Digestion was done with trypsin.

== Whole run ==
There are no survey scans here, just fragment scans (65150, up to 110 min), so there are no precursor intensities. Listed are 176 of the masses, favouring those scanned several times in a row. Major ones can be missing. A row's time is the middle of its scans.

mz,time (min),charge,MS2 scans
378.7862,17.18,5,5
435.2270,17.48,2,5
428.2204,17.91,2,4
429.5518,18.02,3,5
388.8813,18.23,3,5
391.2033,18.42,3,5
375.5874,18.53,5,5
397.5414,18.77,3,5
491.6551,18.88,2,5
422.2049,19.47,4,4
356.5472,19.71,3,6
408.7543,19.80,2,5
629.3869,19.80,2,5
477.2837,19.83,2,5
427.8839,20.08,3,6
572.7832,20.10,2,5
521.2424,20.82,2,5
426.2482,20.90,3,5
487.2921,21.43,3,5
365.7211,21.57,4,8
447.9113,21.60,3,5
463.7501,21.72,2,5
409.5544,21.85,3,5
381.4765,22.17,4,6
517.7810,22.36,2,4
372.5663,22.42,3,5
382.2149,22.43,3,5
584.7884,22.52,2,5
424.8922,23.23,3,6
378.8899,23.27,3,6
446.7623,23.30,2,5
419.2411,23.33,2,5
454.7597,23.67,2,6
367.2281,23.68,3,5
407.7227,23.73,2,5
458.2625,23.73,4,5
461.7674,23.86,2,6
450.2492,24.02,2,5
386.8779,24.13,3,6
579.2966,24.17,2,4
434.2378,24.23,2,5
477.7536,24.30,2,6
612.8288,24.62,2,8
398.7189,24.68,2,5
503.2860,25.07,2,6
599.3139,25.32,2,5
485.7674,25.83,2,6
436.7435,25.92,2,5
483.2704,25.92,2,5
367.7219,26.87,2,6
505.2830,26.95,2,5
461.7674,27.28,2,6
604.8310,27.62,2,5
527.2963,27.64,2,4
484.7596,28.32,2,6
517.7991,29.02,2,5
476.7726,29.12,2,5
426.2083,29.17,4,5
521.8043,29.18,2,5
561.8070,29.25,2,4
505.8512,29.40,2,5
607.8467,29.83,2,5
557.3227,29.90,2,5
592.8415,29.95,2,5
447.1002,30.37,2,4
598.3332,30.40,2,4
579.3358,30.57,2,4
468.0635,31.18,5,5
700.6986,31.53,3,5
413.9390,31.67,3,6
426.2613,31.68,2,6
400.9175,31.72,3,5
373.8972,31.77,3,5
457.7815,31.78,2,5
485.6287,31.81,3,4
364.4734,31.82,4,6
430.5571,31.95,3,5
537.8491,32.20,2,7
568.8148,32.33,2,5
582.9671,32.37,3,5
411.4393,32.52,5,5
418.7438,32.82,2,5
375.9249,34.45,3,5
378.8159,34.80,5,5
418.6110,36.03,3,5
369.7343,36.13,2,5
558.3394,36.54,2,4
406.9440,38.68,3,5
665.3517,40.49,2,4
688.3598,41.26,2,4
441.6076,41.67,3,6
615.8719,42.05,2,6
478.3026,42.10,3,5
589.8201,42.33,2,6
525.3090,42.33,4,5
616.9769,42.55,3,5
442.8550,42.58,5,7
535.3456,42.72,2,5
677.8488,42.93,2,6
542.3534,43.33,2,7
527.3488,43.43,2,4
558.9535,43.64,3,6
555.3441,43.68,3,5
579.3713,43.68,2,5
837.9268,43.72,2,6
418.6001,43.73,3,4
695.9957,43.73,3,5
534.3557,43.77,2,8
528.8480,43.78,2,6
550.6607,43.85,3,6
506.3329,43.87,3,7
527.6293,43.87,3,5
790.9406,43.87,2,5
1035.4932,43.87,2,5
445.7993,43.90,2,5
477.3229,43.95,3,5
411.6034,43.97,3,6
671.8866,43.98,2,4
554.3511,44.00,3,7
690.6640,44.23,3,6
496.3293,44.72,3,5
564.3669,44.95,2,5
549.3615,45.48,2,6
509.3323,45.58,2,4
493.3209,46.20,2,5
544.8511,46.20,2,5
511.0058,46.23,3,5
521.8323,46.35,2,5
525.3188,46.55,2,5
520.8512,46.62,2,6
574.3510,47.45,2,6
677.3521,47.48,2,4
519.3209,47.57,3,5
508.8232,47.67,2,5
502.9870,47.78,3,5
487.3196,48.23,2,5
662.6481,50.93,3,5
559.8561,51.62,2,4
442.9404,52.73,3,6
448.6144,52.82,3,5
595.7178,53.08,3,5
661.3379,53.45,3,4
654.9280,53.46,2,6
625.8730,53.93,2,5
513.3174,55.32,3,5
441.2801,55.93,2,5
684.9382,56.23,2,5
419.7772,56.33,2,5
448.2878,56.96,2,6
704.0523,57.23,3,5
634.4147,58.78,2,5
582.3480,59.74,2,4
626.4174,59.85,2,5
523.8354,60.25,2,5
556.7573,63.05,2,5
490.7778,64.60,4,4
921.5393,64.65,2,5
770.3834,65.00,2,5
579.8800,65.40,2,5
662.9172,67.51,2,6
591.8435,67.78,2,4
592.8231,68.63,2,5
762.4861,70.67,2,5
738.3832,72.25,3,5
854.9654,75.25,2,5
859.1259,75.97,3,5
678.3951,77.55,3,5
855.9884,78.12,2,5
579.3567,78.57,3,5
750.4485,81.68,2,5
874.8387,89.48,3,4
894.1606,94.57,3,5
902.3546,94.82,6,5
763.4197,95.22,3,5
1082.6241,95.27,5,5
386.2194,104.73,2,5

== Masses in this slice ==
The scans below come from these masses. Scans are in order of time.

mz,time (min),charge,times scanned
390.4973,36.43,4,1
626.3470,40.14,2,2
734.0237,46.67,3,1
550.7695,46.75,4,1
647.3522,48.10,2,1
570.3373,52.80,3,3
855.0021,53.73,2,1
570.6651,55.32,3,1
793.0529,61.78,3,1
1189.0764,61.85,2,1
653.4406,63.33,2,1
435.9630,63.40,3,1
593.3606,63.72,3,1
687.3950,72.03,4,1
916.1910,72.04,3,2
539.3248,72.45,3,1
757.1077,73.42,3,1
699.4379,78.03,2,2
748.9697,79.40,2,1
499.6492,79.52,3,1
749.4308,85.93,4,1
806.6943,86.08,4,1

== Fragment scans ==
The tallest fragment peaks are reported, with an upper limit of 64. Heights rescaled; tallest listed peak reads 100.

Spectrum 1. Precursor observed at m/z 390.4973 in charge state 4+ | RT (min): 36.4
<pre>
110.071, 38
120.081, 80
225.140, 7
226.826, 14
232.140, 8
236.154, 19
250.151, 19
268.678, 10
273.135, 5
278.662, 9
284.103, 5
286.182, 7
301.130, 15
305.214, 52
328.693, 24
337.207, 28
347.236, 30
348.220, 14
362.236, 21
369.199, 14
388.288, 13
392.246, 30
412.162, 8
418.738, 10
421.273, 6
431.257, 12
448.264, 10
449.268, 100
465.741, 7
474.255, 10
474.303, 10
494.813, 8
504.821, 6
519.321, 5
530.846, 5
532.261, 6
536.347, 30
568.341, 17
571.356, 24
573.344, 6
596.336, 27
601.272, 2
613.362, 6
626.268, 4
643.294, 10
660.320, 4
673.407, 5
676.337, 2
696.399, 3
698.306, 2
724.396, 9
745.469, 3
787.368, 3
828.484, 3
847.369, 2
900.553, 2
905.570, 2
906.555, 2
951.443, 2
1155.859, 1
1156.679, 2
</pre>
Candidates, best first:
* [TMTpro]-GHGK[TMTpro]PLSVR: very strong, 98%
Ion assignments: 110.071 = H immonium, 250.151 = b2^2, 278.662 = b3^2, 286.182 = y5^2, 305.214 = cleaved tag, 362.236 = b1, 474.303 = y4, 494.813 = b4^2, 530.846 = y7^2, 571.356 = y5

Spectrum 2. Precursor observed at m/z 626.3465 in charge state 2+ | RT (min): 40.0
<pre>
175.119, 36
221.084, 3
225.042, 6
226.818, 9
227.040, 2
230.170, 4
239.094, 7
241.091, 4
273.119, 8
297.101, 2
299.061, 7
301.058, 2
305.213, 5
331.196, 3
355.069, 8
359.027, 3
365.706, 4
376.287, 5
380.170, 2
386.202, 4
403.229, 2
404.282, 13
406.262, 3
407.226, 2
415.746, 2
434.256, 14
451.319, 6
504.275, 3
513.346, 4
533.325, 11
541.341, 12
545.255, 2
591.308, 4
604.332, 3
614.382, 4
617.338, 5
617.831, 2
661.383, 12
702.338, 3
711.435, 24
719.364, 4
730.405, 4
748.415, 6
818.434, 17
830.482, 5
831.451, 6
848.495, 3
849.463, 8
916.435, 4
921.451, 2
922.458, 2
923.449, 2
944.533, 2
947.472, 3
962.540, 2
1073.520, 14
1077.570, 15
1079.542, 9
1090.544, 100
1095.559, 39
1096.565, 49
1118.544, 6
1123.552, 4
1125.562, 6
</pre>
Candidates, best first:
* [TMTpro]-EVQSTLDR: very strong, 99%
Ion assignments: 175.119 = y1, 273.119 = y2-17, 305.213 = cleaved tag, 386.202 = y3-17, 403.229 = y3, 406.262 = a1, 434.256 = b1, 504.275 = y4, 533.325 = b2, 591.308 = y5, 617.338 = p-18^2, 617.831 = p-17^2, 661.383 = b3, 702.338 = y6-17, 719.364 = y6, 730.405 = b4-18, 748.415 = b4, 818.434 = y7, 831.451 = b5-18, 849.463 = b5, 944.533 = b6-18, 962.540 = b6, 1077.570 = b7

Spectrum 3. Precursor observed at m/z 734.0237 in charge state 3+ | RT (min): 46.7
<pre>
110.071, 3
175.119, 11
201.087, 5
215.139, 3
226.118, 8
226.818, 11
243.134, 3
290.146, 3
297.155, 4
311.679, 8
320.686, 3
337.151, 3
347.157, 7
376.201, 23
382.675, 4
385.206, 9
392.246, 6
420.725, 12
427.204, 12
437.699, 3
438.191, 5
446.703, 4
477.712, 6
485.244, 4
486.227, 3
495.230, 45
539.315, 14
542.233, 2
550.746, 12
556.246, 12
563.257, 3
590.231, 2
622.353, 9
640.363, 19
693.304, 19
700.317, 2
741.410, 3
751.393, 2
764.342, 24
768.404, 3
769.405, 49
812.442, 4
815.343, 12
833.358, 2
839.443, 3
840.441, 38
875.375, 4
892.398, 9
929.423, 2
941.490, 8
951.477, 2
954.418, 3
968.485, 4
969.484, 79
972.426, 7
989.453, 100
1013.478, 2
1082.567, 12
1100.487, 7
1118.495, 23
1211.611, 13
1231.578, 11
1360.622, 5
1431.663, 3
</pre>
Candidates, best first:
* [TMTpro]-SFTEAEIEPQAHEHDR: very strong, 99%
Ion assignments: 110.071 = H immonium, 175.119 = y1, 201.087 = internal EA, 215.139 = internal EI-28, 226.118 = internal PQ, 243.134 = internal EI, 290.146 = y2, 297.155 = internal PQA, 347.157 = y5^2, 382.675 = y6^2, 392.246 = b1, 427.204 = y3, 437.699 = y7-18^2, 438.191 = y7-17^2, 446.703 = y7^2, 486.227 = y8-18^2, 495.230 = y8^2, 539.315 = b2, 550.746 = y9-18^2, 556.246 = y4, 563.257 = internal PQAHE, 622.353 = b3-18, 640.363 = b3, 693.304 = y5, 700.317 = internal PQAHEH, 741.410 = a4, 751.393 = b4-18, 764.342 = y6, 769.405 = b4, 812.442 = a5, 840.441 = b5, 875.375 = y7-17, 892.398 = y7, 941.490 = a6, 951.477 = b6-18, 969.484 = b6, 972.426 = y8-17, 989.453 = y8, 1013.478 = b15^2, 1082.567 = b7, 1100.487 = y9-18, 1118.495 = y9, 1211.611 = b8, 1231.578 = y10, 1360.622 = y11, 1431.663 = y12

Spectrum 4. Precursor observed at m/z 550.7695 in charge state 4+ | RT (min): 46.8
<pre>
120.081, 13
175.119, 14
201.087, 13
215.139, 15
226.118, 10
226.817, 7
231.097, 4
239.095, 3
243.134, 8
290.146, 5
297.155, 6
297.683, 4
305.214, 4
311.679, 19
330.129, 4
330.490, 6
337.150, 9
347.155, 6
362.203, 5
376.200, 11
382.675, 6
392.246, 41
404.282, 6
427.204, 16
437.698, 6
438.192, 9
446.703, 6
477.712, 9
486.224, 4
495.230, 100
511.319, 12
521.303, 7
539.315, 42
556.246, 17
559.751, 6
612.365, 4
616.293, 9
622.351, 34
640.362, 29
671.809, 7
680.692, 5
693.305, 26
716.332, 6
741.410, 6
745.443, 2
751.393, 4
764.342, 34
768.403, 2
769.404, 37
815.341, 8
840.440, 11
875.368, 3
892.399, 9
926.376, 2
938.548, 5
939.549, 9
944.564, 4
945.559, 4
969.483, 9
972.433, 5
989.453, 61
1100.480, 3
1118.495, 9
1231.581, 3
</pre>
Same neutral mass as scan 3, in a different charge state and at about the same time. Recurring here: that scan's y6, y6^2, y7, y7^2, y8, y8^2, y9 and y10.
Candidates, best first:
* [TMTpro]-SFTEAEIEPQAHEHDR: very strong, 99%
Ion assignments: 120.081 = F immonium, 175.119 = y1, 201.087 = internal EA, 215.139 = internal EI-28, 226.118 = internal PQ, 231.097 = internal TE, 243.134 = internal EI, 290.146 = y2, 297.155 = internal PQA, 305.214 = cleaved tag, 330.129 = internal EAE, 330.490 = y8^3, 347.155 = y5^2, 382.675 = y6^2, 392.246 = b1, 427.204 = y3, 437.698 = y7-18^2, 438.192 = y7-17^2, 446.703 = y7^2, 486.224 = y8-18^2, 495.230 = y8^2, 511.319 = a2, 521.303 = b2-18, 539.315 = b2, 556.246 = y4, 559.751 = y9^2, 612.365 = a3, 616.293 = y10^2, 622.351 = b3-18, 640.362 = b3, 671.809 = y11-18^2, 693.305 = y5, 716.332 = y12^2, 741.410 = a4, 751.393 = b4-18, 764.342 = y6, 769.404 = b4, 840.440 = b5, 875.368 = y7-17, 892.399 = y7, 969.483 = b6, 972.433 = y8-17, 989.453 = y8, 1100.480 = y9-18, 1118.495 = y9, 1231.581 = y10

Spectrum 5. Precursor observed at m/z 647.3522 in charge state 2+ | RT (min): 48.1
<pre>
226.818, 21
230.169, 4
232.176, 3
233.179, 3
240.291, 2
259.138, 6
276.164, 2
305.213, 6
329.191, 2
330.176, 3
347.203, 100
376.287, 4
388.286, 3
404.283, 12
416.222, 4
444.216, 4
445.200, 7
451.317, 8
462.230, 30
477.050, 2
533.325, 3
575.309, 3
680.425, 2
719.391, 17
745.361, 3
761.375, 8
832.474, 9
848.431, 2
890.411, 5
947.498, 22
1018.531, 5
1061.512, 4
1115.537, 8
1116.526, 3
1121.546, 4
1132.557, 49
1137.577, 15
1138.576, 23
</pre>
Candidates, best first:
* [TMTpro]-VEDALN[Deamidated]ATR: very strong, 99%
Ion assignments: 259.138 = y2-17, 276.164 = y2, 305.213 = cleaved tag, 329.191 = y3-18, 330.176 = y3-17, 347.203 = y3, 376.287 = a1, 404.283 = b1, 444.216 = y4-18, 445.200 = y4-17, 462.230 = y4, 533.325 = b2, 575.309 = y5, 719.391 = b4, 761.375 = y7, 832.474 = b5, 890.411 = y8, 947.498 = b6, 1018.531 = b7

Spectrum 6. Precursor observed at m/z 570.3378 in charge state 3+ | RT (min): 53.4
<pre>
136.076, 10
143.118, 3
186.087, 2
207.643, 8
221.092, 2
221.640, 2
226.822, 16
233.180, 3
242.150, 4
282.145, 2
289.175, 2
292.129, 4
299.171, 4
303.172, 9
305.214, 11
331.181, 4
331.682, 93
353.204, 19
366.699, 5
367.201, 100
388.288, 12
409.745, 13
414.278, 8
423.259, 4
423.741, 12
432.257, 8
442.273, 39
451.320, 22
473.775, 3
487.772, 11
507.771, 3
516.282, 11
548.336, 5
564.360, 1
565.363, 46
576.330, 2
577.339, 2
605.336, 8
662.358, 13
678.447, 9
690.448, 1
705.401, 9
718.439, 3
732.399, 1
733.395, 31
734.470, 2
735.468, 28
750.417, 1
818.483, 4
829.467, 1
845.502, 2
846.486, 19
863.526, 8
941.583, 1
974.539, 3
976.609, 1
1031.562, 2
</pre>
Candidates, best first:
* [TMTpro]-HYGALQGLNK[TMTpro]: very strong, 99%
Ion assignments: 136.076 = Y immonium, 186.087 = internal QG, 221.092 = internal YG, 221.640 = b1^2, 242.150 = internal LQ, 292.129 = internal YGA, 299.171 = internal LQG, 303.172 = b2^2, 305.214 = cleaved tag, 331.682 = b3^2, 367.201 = b4^2, 414.278 = a1, 423.741 = b5^2, 442.273 = b1, 451.320 = y1, 487.772 = b6^2, 507.771 = b7-17^2, 516.282 = b7^2, 548.336 = y2-17, 565.363 = y2, 577.339 = a2, 605.336 = b2, 662.358 = b3, 678.447 = y3, 705.401 = a4, 718.439 = y4-17, 733.395 = b4, 735.468 = y4, 818.483 = a5, 846.486 = b5, 863.526 = y5, 974.539 = b6, 976.609 = y6, 1031.562 = b7

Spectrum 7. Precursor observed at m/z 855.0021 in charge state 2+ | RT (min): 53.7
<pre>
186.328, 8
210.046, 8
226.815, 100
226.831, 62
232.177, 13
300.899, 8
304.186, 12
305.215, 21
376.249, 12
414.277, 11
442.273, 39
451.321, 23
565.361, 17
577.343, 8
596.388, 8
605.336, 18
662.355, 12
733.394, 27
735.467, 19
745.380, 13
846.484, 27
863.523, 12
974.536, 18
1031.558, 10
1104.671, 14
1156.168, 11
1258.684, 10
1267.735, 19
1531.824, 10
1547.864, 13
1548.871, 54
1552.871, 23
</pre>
The same neutral mass as scan 6, in a different charge state and at about the same time. The peaks in common include scan 6's b4, b5, b6, b7, y1, y2, y4 and y5.
Candidates, best first:
* [TMTpro]-HYGALQGLNK[TMTpro]: very strong, 99%
Ion assignments: 305.215 = cleaved tag, 414.277 = a1, 442.273 = b1, 451.321 = y1, 565.361 = y2, 577.343 = a2, 605.336 = b2, 662.355 = b3, 733.394 = b4, 735.467 = y4, 846.484 = b5, 863.523 = y5, 974.536 = b6, 1031.558 = b7, 1104.671 = y8, 1258.684 = b9, 1267.735 = y9

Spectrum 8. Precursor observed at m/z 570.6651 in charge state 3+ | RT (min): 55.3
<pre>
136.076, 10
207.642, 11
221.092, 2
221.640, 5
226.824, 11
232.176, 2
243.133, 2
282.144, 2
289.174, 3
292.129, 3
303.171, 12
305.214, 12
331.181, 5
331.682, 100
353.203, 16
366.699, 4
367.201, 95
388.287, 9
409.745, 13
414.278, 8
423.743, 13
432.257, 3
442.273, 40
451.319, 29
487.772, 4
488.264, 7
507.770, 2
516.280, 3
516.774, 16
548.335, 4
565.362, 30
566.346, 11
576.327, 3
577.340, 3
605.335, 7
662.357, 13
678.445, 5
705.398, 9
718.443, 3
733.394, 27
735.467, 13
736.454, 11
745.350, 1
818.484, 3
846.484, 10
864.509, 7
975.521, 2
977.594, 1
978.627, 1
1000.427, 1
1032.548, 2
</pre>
Against scan 6, this peptide measures about 0.98 Da heavier. Shared peaks include scan 6's b4, b4^2, b5, b5^2, y1, y2, y3 and y4. Moved by the same mass, divided by the ion's charge: scan 6's b6 to 975.521, b6^2 to 488.264, b7 to 1032.548, b7^2 to 516.774, y5 to 864.509.
Candidates, best first:
* [TMTpro]-HYGALQ[Deamidated]GLNK[TMTpro]: very strong, 99%
Ion assignments: 136.076 = Y immonium, 221.092 = internal YG, 221.640 = b1^2, 243.133 = internal LQ[Deamidated], 292.129 = internal YGA, 303.171 = b2^2, 305.214 = cleaved tag, 331.682 = b3^2, 367.201 = b4^2, 414.278 = a1, 423.743 = b5^2, 442.273 = b1, 451.319 = y1, 488.264 = b6^2, 507.770 = b7-18^2, 516.774 = b7^2, 548.335 = y2-17, 565.362 = y2, 577.340 = a2, 605.335 = b2, 662.357 = b3, 678.445 = y3, 705.398 = a4, 718.443 = y4-17, 733.394 = b4, 735.467 = y4, 818.484 = a5, 846.484 = b5, 864.509 = y5, 975.521 = b6, 977.594 = y6, 1032.548 = b7

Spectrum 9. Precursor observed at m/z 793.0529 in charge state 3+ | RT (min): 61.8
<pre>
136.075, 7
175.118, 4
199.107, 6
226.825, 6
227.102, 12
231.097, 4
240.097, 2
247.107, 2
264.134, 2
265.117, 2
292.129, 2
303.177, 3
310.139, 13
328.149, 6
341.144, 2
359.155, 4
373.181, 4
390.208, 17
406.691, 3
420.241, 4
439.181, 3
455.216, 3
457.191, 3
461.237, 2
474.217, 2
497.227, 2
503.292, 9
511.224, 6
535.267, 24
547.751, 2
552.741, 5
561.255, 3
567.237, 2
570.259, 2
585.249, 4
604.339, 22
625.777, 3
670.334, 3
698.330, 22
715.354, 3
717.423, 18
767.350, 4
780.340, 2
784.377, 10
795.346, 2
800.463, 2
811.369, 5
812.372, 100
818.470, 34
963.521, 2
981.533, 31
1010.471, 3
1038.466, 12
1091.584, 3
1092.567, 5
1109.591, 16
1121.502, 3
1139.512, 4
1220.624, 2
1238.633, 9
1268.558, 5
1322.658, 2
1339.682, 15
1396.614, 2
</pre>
Candidates, best first:
* [TMTpro]-DDYNPETEQYTLTISQR: very strong, 99%
Ion assignments: 136.075 = Y immonium, 175.118 = y1, 199.107 = internal PE-28, 227.102 = internal PE, 231.097 = internal ET, 247.107 = internal YT-18, 264.134 = internal QY-28, 265.117 = internal YT, 292.129 = internal QY, 303.177 = y2, 310.139 = internal PET-18, 328.149 = internal PET, 341.144 = internal NPE, 359.155 = internal TEQ, 373.181 = y3-17, 390.208 = y3, 420.241 = b1, 457.191 = internal PETE, 503.292 = y4, 535.267 = b2, 585.249 = internal PETEQ, 604.339 = y5, 698.330 = b3, 717.423 = y6, 784.377 = a4, 795.346 = b4-17, 800.463 = y7-18, 812.372 = b4, 818.470 = y7, 963.521 = y8-18, 981.533 = y8, 1010.471 = a6, 1038.466 = b6, 1091.584 = y9-18, 1092.567 = y9-17, 1109.591 = y9, 1121.502 = b7-18, 1139.512 = b7, 1220.624 = y10-18, 1238.633 = y10, 1268.558 = b8, 1322.658 = y11-17, 1339.682 = y11, 1396.614 = b9

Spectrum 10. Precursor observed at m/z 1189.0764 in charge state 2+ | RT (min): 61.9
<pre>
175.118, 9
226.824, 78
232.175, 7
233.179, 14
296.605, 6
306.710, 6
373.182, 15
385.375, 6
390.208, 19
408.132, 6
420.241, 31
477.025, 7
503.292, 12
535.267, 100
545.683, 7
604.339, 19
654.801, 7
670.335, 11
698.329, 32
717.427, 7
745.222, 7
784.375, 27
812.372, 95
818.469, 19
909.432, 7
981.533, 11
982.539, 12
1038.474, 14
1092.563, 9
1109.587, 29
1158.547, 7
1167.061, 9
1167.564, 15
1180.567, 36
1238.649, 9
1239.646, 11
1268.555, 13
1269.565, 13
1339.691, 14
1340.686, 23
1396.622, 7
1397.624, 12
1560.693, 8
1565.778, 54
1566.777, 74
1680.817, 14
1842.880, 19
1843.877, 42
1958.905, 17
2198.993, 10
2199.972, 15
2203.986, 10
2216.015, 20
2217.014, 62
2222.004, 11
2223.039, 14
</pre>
The same neutral mass as scan 9, at another charge and at about the same time. Shared peaks include that scan's y3, y4, y5, y6, y7, y8, y9 and y11.
Candidates, best first:
* [TMTpro]-DDYNPETEQYTLTISQR: very strong, 99%
Ion assignments: 175.118 = y1, 373.182 = y3-17, 390.208 = y3, 420.241 = b1, 503.292 = y4, 535.267 = b2, 604.339 = y5, 698.329 = b3, 717.427 = y6, 784.375 = a4, 812.372 = b4, 818.469 = y7, 909.432 = b5, 981.533 = y8, 982.539 = y8 M+1, 1038.474 = b6, 1092.563 = y9-17, 1109.587 = y9, 1180.567 = p-17^2, 1268.555 = b8, 1269.565 = b8 M+1, 1339.691 = y11, 1340.686 = y11 M+1, 1396.622 = b9, 1397.624 = b9 M+1, 1565.778 = y13, 1566.777 = y13 M+1, 1842.880 = y15

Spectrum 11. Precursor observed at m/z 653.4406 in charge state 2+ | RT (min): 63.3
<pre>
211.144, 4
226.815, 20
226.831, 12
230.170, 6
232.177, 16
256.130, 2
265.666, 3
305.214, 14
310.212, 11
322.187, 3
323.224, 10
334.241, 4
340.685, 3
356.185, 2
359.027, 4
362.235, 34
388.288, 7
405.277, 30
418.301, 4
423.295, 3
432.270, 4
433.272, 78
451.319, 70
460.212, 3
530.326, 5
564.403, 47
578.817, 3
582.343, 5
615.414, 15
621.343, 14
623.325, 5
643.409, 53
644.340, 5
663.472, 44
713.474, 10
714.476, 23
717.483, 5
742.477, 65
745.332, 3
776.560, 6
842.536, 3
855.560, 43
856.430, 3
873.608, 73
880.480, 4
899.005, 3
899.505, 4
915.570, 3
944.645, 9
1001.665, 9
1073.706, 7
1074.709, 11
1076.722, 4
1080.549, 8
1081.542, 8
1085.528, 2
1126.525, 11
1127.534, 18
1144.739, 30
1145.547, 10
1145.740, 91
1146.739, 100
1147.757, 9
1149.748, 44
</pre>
Candidates, best first:
* [TMTpro]-GAPIVIK[TMTpro]: very strong, 99%
Ion assignments: 211.144 = internal PI, 305.214 = cleaved tag, 310.212 = internal PIV, 334.241 = a1, 362.235 = b1, 405.277 = a2, 423.295 = internal PIVI, 433.272 = b2, 451.319 = y1, 530.326 = b3, 564.403 = y2, 615.414 = a4, 643.409 = b4, 663.472 = y3, 742.477 = b5, 776.560 = y4, 855.560 = b6, 873.608 = y5, 944.645 = y6

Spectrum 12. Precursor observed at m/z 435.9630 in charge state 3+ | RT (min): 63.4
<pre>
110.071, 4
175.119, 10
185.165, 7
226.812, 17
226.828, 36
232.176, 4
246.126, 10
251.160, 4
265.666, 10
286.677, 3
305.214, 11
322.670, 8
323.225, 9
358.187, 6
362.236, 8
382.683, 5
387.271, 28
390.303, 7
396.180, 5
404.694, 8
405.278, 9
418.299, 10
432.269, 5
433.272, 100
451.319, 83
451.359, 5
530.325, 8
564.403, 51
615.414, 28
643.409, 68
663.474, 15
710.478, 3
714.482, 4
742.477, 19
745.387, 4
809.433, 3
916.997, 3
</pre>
The same neutral mass as scan 11, at another charge and at about the same time. The peaks in common include scan 11's b1, b2, b3, b4, b5, y1, y2 and y3.
Candidates, best first:
* [TMTpro]-GAPIVIK[TMTpro]: very strong, 99%
Ion assignments: 305.214 = cleaved tag, 362.236 = b1, 405.278 = a2, 433.272 = b2, 451.319 = y1, 530.325 = b3, 564.403 = y2, 615.414 = a4, 643.409 = b4, 663.474 = y3, 714.482 = a5, 742.477 = b5

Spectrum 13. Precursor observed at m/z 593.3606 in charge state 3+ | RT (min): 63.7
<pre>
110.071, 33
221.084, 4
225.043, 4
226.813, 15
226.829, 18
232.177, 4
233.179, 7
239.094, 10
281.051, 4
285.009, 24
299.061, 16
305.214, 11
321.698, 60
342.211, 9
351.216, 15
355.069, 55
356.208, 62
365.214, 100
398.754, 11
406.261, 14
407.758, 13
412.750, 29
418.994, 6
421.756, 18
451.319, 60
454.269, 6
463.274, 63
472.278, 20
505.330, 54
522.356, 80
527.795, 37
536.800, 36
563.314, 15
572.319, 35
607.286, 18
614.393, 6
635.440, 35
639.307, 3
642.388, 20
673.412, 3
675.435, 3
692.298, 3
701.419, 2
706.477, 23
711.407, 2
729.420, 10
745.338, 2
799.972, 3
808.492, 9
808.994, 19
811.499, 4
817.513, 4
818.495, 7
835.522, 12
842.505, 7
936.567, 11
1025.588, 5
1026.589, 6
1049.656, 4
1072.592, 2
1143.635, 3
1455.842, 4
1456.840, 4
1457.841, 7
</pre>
Candidates, best first:
* [TMTpro]-TVHSLTQ[Deamidated]ALAK[TMTpro]: very strong, 99%
Ion assignments: 110.071 = H immonium, 305.214 = cleaved tag, 321.698 = b3^2, 356.208 = b4-18^2, 365.214 = b4^2, 406.261 = b1, 412.750 = b5-18^2, 421.756 = b5^2, 451.319 = y1, 463.274 = b6-18^2, 472.278 = b6^2, 505.330 = b2, 522.356 = y2, 527.795 = b7-18^2, 536.800 = b7^2, 563.314 = b8-18^2, 572.319 = b8^2, 614.393 = a3, 635.440 = y3, 642.388 = b3, 706.477 = y4, 711.407 = b4-18, 729.420 = b4, 818.495 = y5-17, 835.522 = y5, 842.505 = b5, 936.567 = y6, 1049.656 = y7, 1072.592 = b7, 1143.635 = b8

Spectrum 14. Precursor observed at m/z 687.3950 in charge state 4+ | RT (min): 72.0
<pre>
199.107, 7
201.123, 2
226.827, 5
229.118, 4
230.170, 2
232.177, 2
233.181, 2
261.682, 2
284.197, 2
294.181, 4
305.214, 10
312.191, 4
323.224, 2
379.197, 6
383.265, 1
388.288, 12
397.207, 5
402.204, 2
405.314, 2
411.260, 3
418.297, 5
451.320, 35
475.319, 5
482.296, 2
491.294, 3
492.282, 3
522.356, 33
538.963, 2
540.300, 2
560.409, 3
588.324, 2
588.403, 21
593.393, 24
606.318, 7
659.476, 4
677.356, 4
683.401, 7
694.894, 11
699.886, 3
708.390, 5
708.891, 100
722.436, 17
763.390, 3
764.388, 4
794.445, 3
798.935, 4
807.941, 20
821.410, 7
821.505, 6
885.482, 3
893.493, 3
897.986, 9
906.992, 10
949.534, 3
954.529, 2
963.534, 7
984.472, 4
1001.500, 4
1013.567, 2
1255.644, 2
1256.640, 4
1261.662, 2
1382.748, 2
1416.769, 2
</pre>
Candidates, best first:
* [TMTpro]-WDASGYK[TMTpro]PTPTIVEAAK[TMTpro]: very strong, 99%
Ion assignments: 199.107 = internal PT, 201.123 = internal VE-28, 229.118 = internal VE, 261.682 = y2^2, 294.181 = internal PTI-18, 305.214 = cleaved tag, 312.191 = internal PTI, 397.207 = internal PTPT, 411.260 = y5^2, 451.320 = y1, 491.294 = b1, 522.356 = y2, 540.300 = internal PTIVE, 593.393 = y3, 606.318 = b2, 677.356 = b3, 699.886 = b7-18^2, 708.891 = b7^2, 722.436 = y4, 764.388 = b4, 798.935 = b9-18^2, 807.941 = b9^2, 821.410 = b5, 821.505 = y5, 897.986 = b11-18^2, 906.992 = b11^2, 954.529 = b12-18^2, 963.534 = b12^2, 984.472 = b6, 1416.769 = b7

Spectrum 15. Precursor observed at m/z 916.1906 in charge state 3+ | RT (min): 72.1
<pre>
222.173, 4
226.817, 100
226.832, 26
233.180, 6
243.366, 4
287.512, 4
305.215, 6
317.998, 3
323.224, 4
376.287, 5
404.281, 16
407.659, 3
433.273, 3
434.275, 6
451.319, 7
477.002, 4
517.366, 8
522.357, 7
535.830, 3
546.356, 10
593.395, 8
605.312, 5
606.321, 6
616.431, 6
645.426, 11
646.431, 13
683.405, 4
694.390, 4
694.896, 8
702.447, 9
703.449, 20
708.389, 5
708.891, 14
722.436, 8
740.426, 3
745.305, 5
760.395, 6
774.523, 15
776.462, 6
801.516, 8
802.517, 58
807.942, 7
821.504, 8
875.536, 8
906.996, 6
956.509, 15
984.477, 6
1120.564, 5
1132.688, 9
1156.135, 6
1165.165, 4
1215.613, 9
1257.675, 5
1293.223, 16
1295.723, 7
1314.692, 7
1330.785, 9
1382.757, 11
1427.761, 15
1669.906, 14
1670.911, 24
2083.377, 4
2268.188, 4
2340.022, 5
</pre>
The same neutral mass as scan 14, in a different charge state and at about the same time. The peaks in common include that scan's b7^2, b9^2, b11^2, y1, y2, y3, y4 and y5.
Candidates, best first:
* [TMTpro]-WDASGYK[TMTpro]PTPTIVEAAK[TMTpro]: strong, 90%
Ion assignments: 305.215 = cleaved tag, 451.319 = y1, 522.357 = y2, 593.395 = y3, 606.321 = b2, 708.891 = b7^2, 722.436 = y4, 807.942 = b9^2, 821.504 = y5, 906.996 = b11^2, 984.477 = b6, 1132.688 = y8, 1330.785 = y10
Probable second peptide in the scan: [TMTpro]-VLVC[Carbamidomethyl]VPVGATQVER/2 at m/z 916.02, with 517.366 = b2, 616.431 = b3, 760.395 = y7, 776.462 = b4, 875.536 = b5, 956.509 = y9, 1215.613 = y11, 1427.761 = y13

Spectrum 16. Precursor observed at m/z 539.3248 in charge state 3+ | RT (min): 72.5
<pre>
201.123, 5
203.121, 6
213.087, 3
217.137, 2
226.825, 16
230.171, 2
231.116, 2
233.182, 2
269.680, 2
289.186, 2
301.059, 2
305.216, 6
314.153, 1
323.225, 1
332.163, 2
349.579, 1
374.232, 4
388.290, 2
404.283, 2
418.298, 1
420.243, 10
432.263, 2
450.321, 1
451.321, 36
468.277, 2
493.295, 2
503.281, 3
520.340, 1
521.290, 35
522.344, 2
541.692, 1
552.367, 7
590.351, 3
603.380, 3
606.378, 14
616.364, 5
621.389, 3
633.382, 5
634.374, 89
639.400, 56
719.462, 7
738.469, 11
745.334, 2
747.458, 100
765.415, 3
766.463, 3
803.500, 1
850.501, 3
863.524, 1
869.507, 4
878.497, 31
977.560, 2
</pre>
Candidates, best first:
* [TMTpro]-DTILMVTSK[TMTpro]: very strong, 99%
Ion assignments: 201.123 = internal VT, 203.121 = internal MV-28, 231.116 = internal MV, 269.680 = y2^2, 305.216 = cleaved tag, 314.153 = internal MVT-18, 332.163 = internal MVT, 420.243 = b1, 451.321 = y1, 493.295 = a2, 503.281 = b2-18, 520.340 = y2-18, 521.290 = b2, 590.351 = y8-17^2, 606.378 = a3, 616.364 = b3-18, 621.389 = y3-18, 634.374 = b3, 639.400 = y3, 719.462 = a4, 738.469 = y4, 747.458 = b4, 850.501 = a5, 869.507 = y5, 878.497 = b5, 977.560 = b6

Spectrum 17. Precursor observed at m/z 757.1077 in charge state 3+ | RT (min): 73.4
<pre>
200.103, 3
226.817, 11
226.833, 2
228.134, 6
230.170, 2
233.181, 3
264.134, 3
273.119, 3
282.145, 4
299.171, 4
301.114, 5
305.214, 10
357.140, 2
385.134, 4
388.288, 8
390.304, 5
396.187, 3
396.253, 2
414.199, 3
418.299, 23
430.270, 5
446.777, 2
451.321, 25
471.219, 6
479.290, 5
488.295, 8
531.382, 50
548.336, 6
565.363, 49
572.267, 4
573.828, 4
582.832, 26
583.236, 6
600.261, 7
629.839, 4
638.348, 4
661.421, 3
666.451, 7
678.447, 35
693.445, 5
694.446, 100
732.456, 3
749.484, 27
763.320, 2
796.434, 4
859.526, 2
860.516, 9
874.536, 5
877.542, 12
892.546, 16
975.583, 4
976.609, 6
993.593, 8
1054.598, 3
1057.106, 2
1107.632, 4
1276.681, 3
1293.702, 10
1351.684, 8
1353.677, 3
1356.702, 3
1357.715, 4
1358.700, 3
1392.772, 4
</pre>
Candidates, best first:
* [TMTpro]-LIYPTTNGEVQALNK[TMTpro]: very strong, 99%
Ion assignments: 200.103 = internal QA, 228.134 = internal VQ, 273.119 = internal TNG, 299.171 = internal VQA, 301.114 = internal NGE, 305.214 = cleaved tag, 390.304 = a1, 414.199 = internal PTTN, 418.299 = b1, 451.321 = y1, 471.219 = internal PTTNG, 531.382 = b2, 548.336 = y2-17, 565.363 = y2, 600.261 = internal PTTNGE, 661.421 = y3-17, 666.451 = a3, 678.447 = y3, 694.446 = b3, 732.456 = y4-17, 749.484 = y4, 860.516 = y5-17, 874.536 = b5-18, 877.542 = y5, 892.546 = b5, 975.583 = b6-18, 976.609 = y6, 993.593 = b6, 1107.632 = b7, 1276.681 = b9-17, 1293.702 = b9, 1392.772 = b10

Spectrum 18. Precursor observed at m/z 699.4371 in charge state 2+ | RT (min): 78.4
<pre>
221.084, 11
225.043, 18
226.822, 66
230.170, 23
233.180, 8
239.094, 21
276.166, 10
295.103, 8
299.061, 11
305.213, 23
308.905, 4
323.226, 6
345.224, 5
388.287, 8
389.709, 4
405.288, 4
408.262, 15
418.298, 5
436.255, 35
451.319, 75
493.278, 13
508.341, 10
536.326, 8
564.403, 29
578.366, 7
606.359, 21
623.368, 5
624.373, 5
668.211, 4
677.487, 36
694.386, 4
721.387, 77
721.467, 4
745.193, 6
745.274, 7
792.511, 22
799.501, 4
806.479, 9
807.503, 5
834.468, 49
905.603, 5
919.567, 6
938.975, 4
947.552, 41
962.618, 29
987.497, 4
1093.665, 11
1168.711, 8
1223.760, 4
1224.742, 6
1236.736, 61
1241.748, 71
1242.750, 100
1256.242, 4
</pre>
Candidates, best first:
* [TMTpro]-MGIDLIK[TMTpro]: very strong, 99%
Ion assignments: 305.213 = cleaved tag, 408.262 = a1, 436.255 = b1, 451.319 = y1, 493.278 = b2, 564.403 = y2, 578.366 = a3, 606.359 = b3, 677.487 = y3, 721.387 = b4, 792.511 = y4, 806.479 = a5, 834.468 = b5, 905.603 = y5, 947.552 = b6, 962.618 = y6

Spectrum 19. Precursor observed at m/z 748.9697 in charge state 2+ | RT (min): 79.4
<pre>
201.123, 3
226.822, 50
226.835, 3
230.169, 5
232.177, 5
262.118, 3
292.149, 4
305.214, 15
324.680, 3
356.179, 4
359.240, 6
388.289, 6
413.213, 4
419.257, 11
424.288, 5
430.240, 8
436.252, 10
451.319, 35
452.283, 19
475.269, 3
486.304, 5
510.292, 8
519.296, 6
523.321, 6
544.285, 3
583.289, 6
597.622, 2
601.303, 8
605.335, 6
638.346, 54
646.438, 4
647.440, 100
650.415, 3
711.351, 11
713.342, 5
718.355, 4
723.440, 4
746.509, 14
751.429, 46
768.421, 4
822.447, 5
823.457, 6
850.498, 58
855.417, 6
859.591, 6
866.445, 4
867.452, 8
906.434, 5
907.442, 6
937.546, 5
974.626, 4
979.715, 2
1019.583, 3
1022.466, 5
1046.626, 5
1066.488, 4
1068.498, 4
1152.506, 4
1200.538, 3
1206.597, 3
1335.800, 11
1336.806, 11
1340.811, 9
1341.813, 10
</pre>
Candidates, best first:
* [TMTpro]-FADIVPVK[TMTpro]: very strong, 99%
Ion assignments: 305.214 = cleaved tag, 424.288 = a1, 451.319 = y1, 452.283 = b1, 523.321 = b2, 638.346 = b3, 647.440 = y3, 723.440 = a4, 746.509 = y4, 751.429 = b4, 850.498 = b5, 859.591 = y5, 974.626 = y6, 1046.626 = b7
Probable second peptide in the scan: [TMTpro]-MM[Oxidation]QFMTMDGTFGNPASR/3 at m/z 748.01, with 430.240 = y4, 544.285 = y5, 583.289 = b2, 601.303 = y6, 711.351 = b3, 1152.506 = y11

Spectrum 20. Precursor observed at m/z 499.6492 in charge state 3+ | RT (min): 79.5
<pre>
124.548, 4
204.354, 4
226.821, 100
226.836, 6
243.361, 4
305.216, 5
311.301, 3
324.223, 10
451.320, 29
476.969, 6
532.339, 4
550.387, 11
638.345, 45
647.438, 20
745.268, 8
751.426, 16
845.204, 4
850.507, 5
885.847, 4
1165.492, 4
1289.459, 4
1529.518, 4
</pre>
The same neutral mass as scan 19, in a different charge state and at about the same time. Recurring here: scan 19's b3, b4, y1 and y3.
Candidates, best first:
* [TMTpro]-FADIVPVK[TMTpro]: very strong, 99%
Ion assignments: 305.216 = cleaved tag, 324.223 = y3^2, 451.320 = y1, 550.387 = y2, 638.345 = b3, 647.438 = y3, 751.426 = b4

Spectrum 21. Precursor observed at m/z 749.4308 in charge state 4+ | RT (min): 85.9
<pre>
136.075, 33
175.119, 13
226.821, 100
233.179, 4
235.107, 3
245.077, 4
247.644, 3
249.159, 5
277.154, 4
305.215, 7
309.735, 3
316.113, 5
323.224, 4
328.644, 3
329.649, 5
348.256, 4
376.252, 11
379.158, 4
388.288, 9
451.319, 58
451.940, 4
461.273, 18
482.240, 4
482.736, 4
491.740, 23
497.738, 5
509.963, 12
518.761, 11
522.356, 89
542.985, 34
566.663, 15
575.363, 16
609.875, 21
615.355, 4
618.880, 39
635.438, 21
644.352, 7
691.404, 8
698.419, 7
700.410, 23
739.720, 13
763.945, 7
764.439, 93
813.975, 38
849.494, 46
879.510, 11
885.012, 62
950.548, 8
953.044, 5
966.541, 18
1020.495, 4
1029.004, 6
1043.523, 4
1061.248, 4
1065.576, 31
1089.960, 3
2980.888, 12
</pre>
Candidates, best first:
* [TMTpro]-K[TMTpro]VQNASYQVAAYLADEIAK[TMTpro]: very strong, 99%
Ion assignments: 136.075 = Y immonium, 235.107 = internal AY, 245.077 = internal DE, 249.159 = internal YL-28, 277.154 = internal YL, 305.215 = cleaved tag, 316.113 = internal ADE, 379.158 = internal SYQ, 451.319 = y1, 522.356 = y2, 575.363 = b5^2, 609.875 = b6-18^2, 618.880 = b6^2, 635.438 = y3, 691.404 = b7-18^2, 700.410 = b7^2, 764.439 = b8^2, 813.975 = b9^2, 849.494 = b10^2, 879.510 = y5, 885.012 = b11^2, 950.548 = y6, 966.541 = b12^2

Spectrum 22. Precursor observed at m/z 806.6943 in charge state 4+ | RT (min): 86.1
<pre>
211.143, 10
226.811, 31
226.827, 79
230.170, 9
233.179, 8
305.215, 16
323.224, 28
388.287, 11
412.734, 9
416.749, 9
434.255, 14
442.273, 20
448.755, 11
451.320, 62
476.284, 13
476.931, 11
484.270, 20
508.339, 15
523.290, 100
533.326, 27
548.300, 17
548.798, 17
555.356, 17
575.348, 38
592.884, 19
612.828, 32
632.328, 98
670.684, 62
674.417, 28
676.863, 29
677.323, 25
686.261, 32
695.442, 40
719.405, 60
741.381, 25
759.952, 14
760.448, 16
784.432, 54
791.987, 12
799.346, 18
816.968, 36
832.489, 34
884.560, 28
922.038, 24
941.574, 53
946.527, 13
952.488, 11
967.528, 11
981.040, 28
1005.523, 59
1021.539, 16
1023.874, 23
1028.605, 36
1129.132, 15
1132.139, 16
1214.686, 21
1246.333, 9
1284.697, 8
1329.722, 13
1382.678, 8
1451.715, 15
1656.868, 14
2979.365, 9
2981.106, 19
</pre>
Candidates, best first: no reliable match

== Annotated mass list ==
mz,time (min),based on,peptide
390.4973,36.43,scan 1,[TMTpro]-GHGK[TMTpro]PLSVR
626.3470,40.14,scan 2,[TMTpro]-EVQSTLDR
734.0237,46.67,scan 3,[TMTpro]-SFTEAEIEPQAHEHDR
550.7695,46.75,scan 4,[TMTpro]-SFTEAEIEPQAHEHDR
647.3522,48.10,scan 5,[TMTpro]-VEDALN[Deamidated]ATR
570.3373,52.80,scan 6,[TMTpro]-HYGALQGLNK[TMTpro]
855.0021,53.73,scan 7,[TMTpro]-HYGALQGLNK[TMTpro]
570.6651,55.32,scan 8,[TMTpro]-HYGALQ[Deamidated]GLNK[TMTpro]
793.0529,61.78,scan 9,[TMTpro]-DDYNPETEQYTLTISQR
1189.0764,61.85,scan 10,[TMTpro]-DDYNPETEQYTLTISQR
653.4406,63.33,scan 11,[TMTpro]-GAPIVIK[TMTpro]
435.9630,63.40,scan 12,[TMTpro]-GAPIVIK[TMTpro]
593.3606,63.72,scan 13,[TMTpro]-TVHSLTQ[Deamidated]ALAK[TMTpro]
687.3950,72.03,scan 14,[TMTpro]-WDASGYK[TMTpro]PTPTIVEAAK[TMTpro]
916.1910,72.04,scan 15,[TMTpro]-WDASGYK[TMTpro]PTPTIVEAAK[TMTpro]
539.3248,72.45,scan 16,[TMTpro]-DTILMVTSK[TMTpro]
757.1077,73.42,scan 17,[TMTpro]-LIYPTTNGEVQALNK[TMTpro]
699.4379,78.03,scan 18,[TMTpro]-MGIDLIK[TMTpro]
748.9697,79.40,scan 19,[TMTpro]-FADIVPVK[TMTpro]
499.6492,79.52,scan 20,[TMTpro]-FADIVPVK[TMTpro]
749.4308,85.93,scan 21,[TMTpro]-K[TMTpro]VQNASYQVAAYLADEIAK[TMTpro]
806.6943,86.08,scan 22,unassigned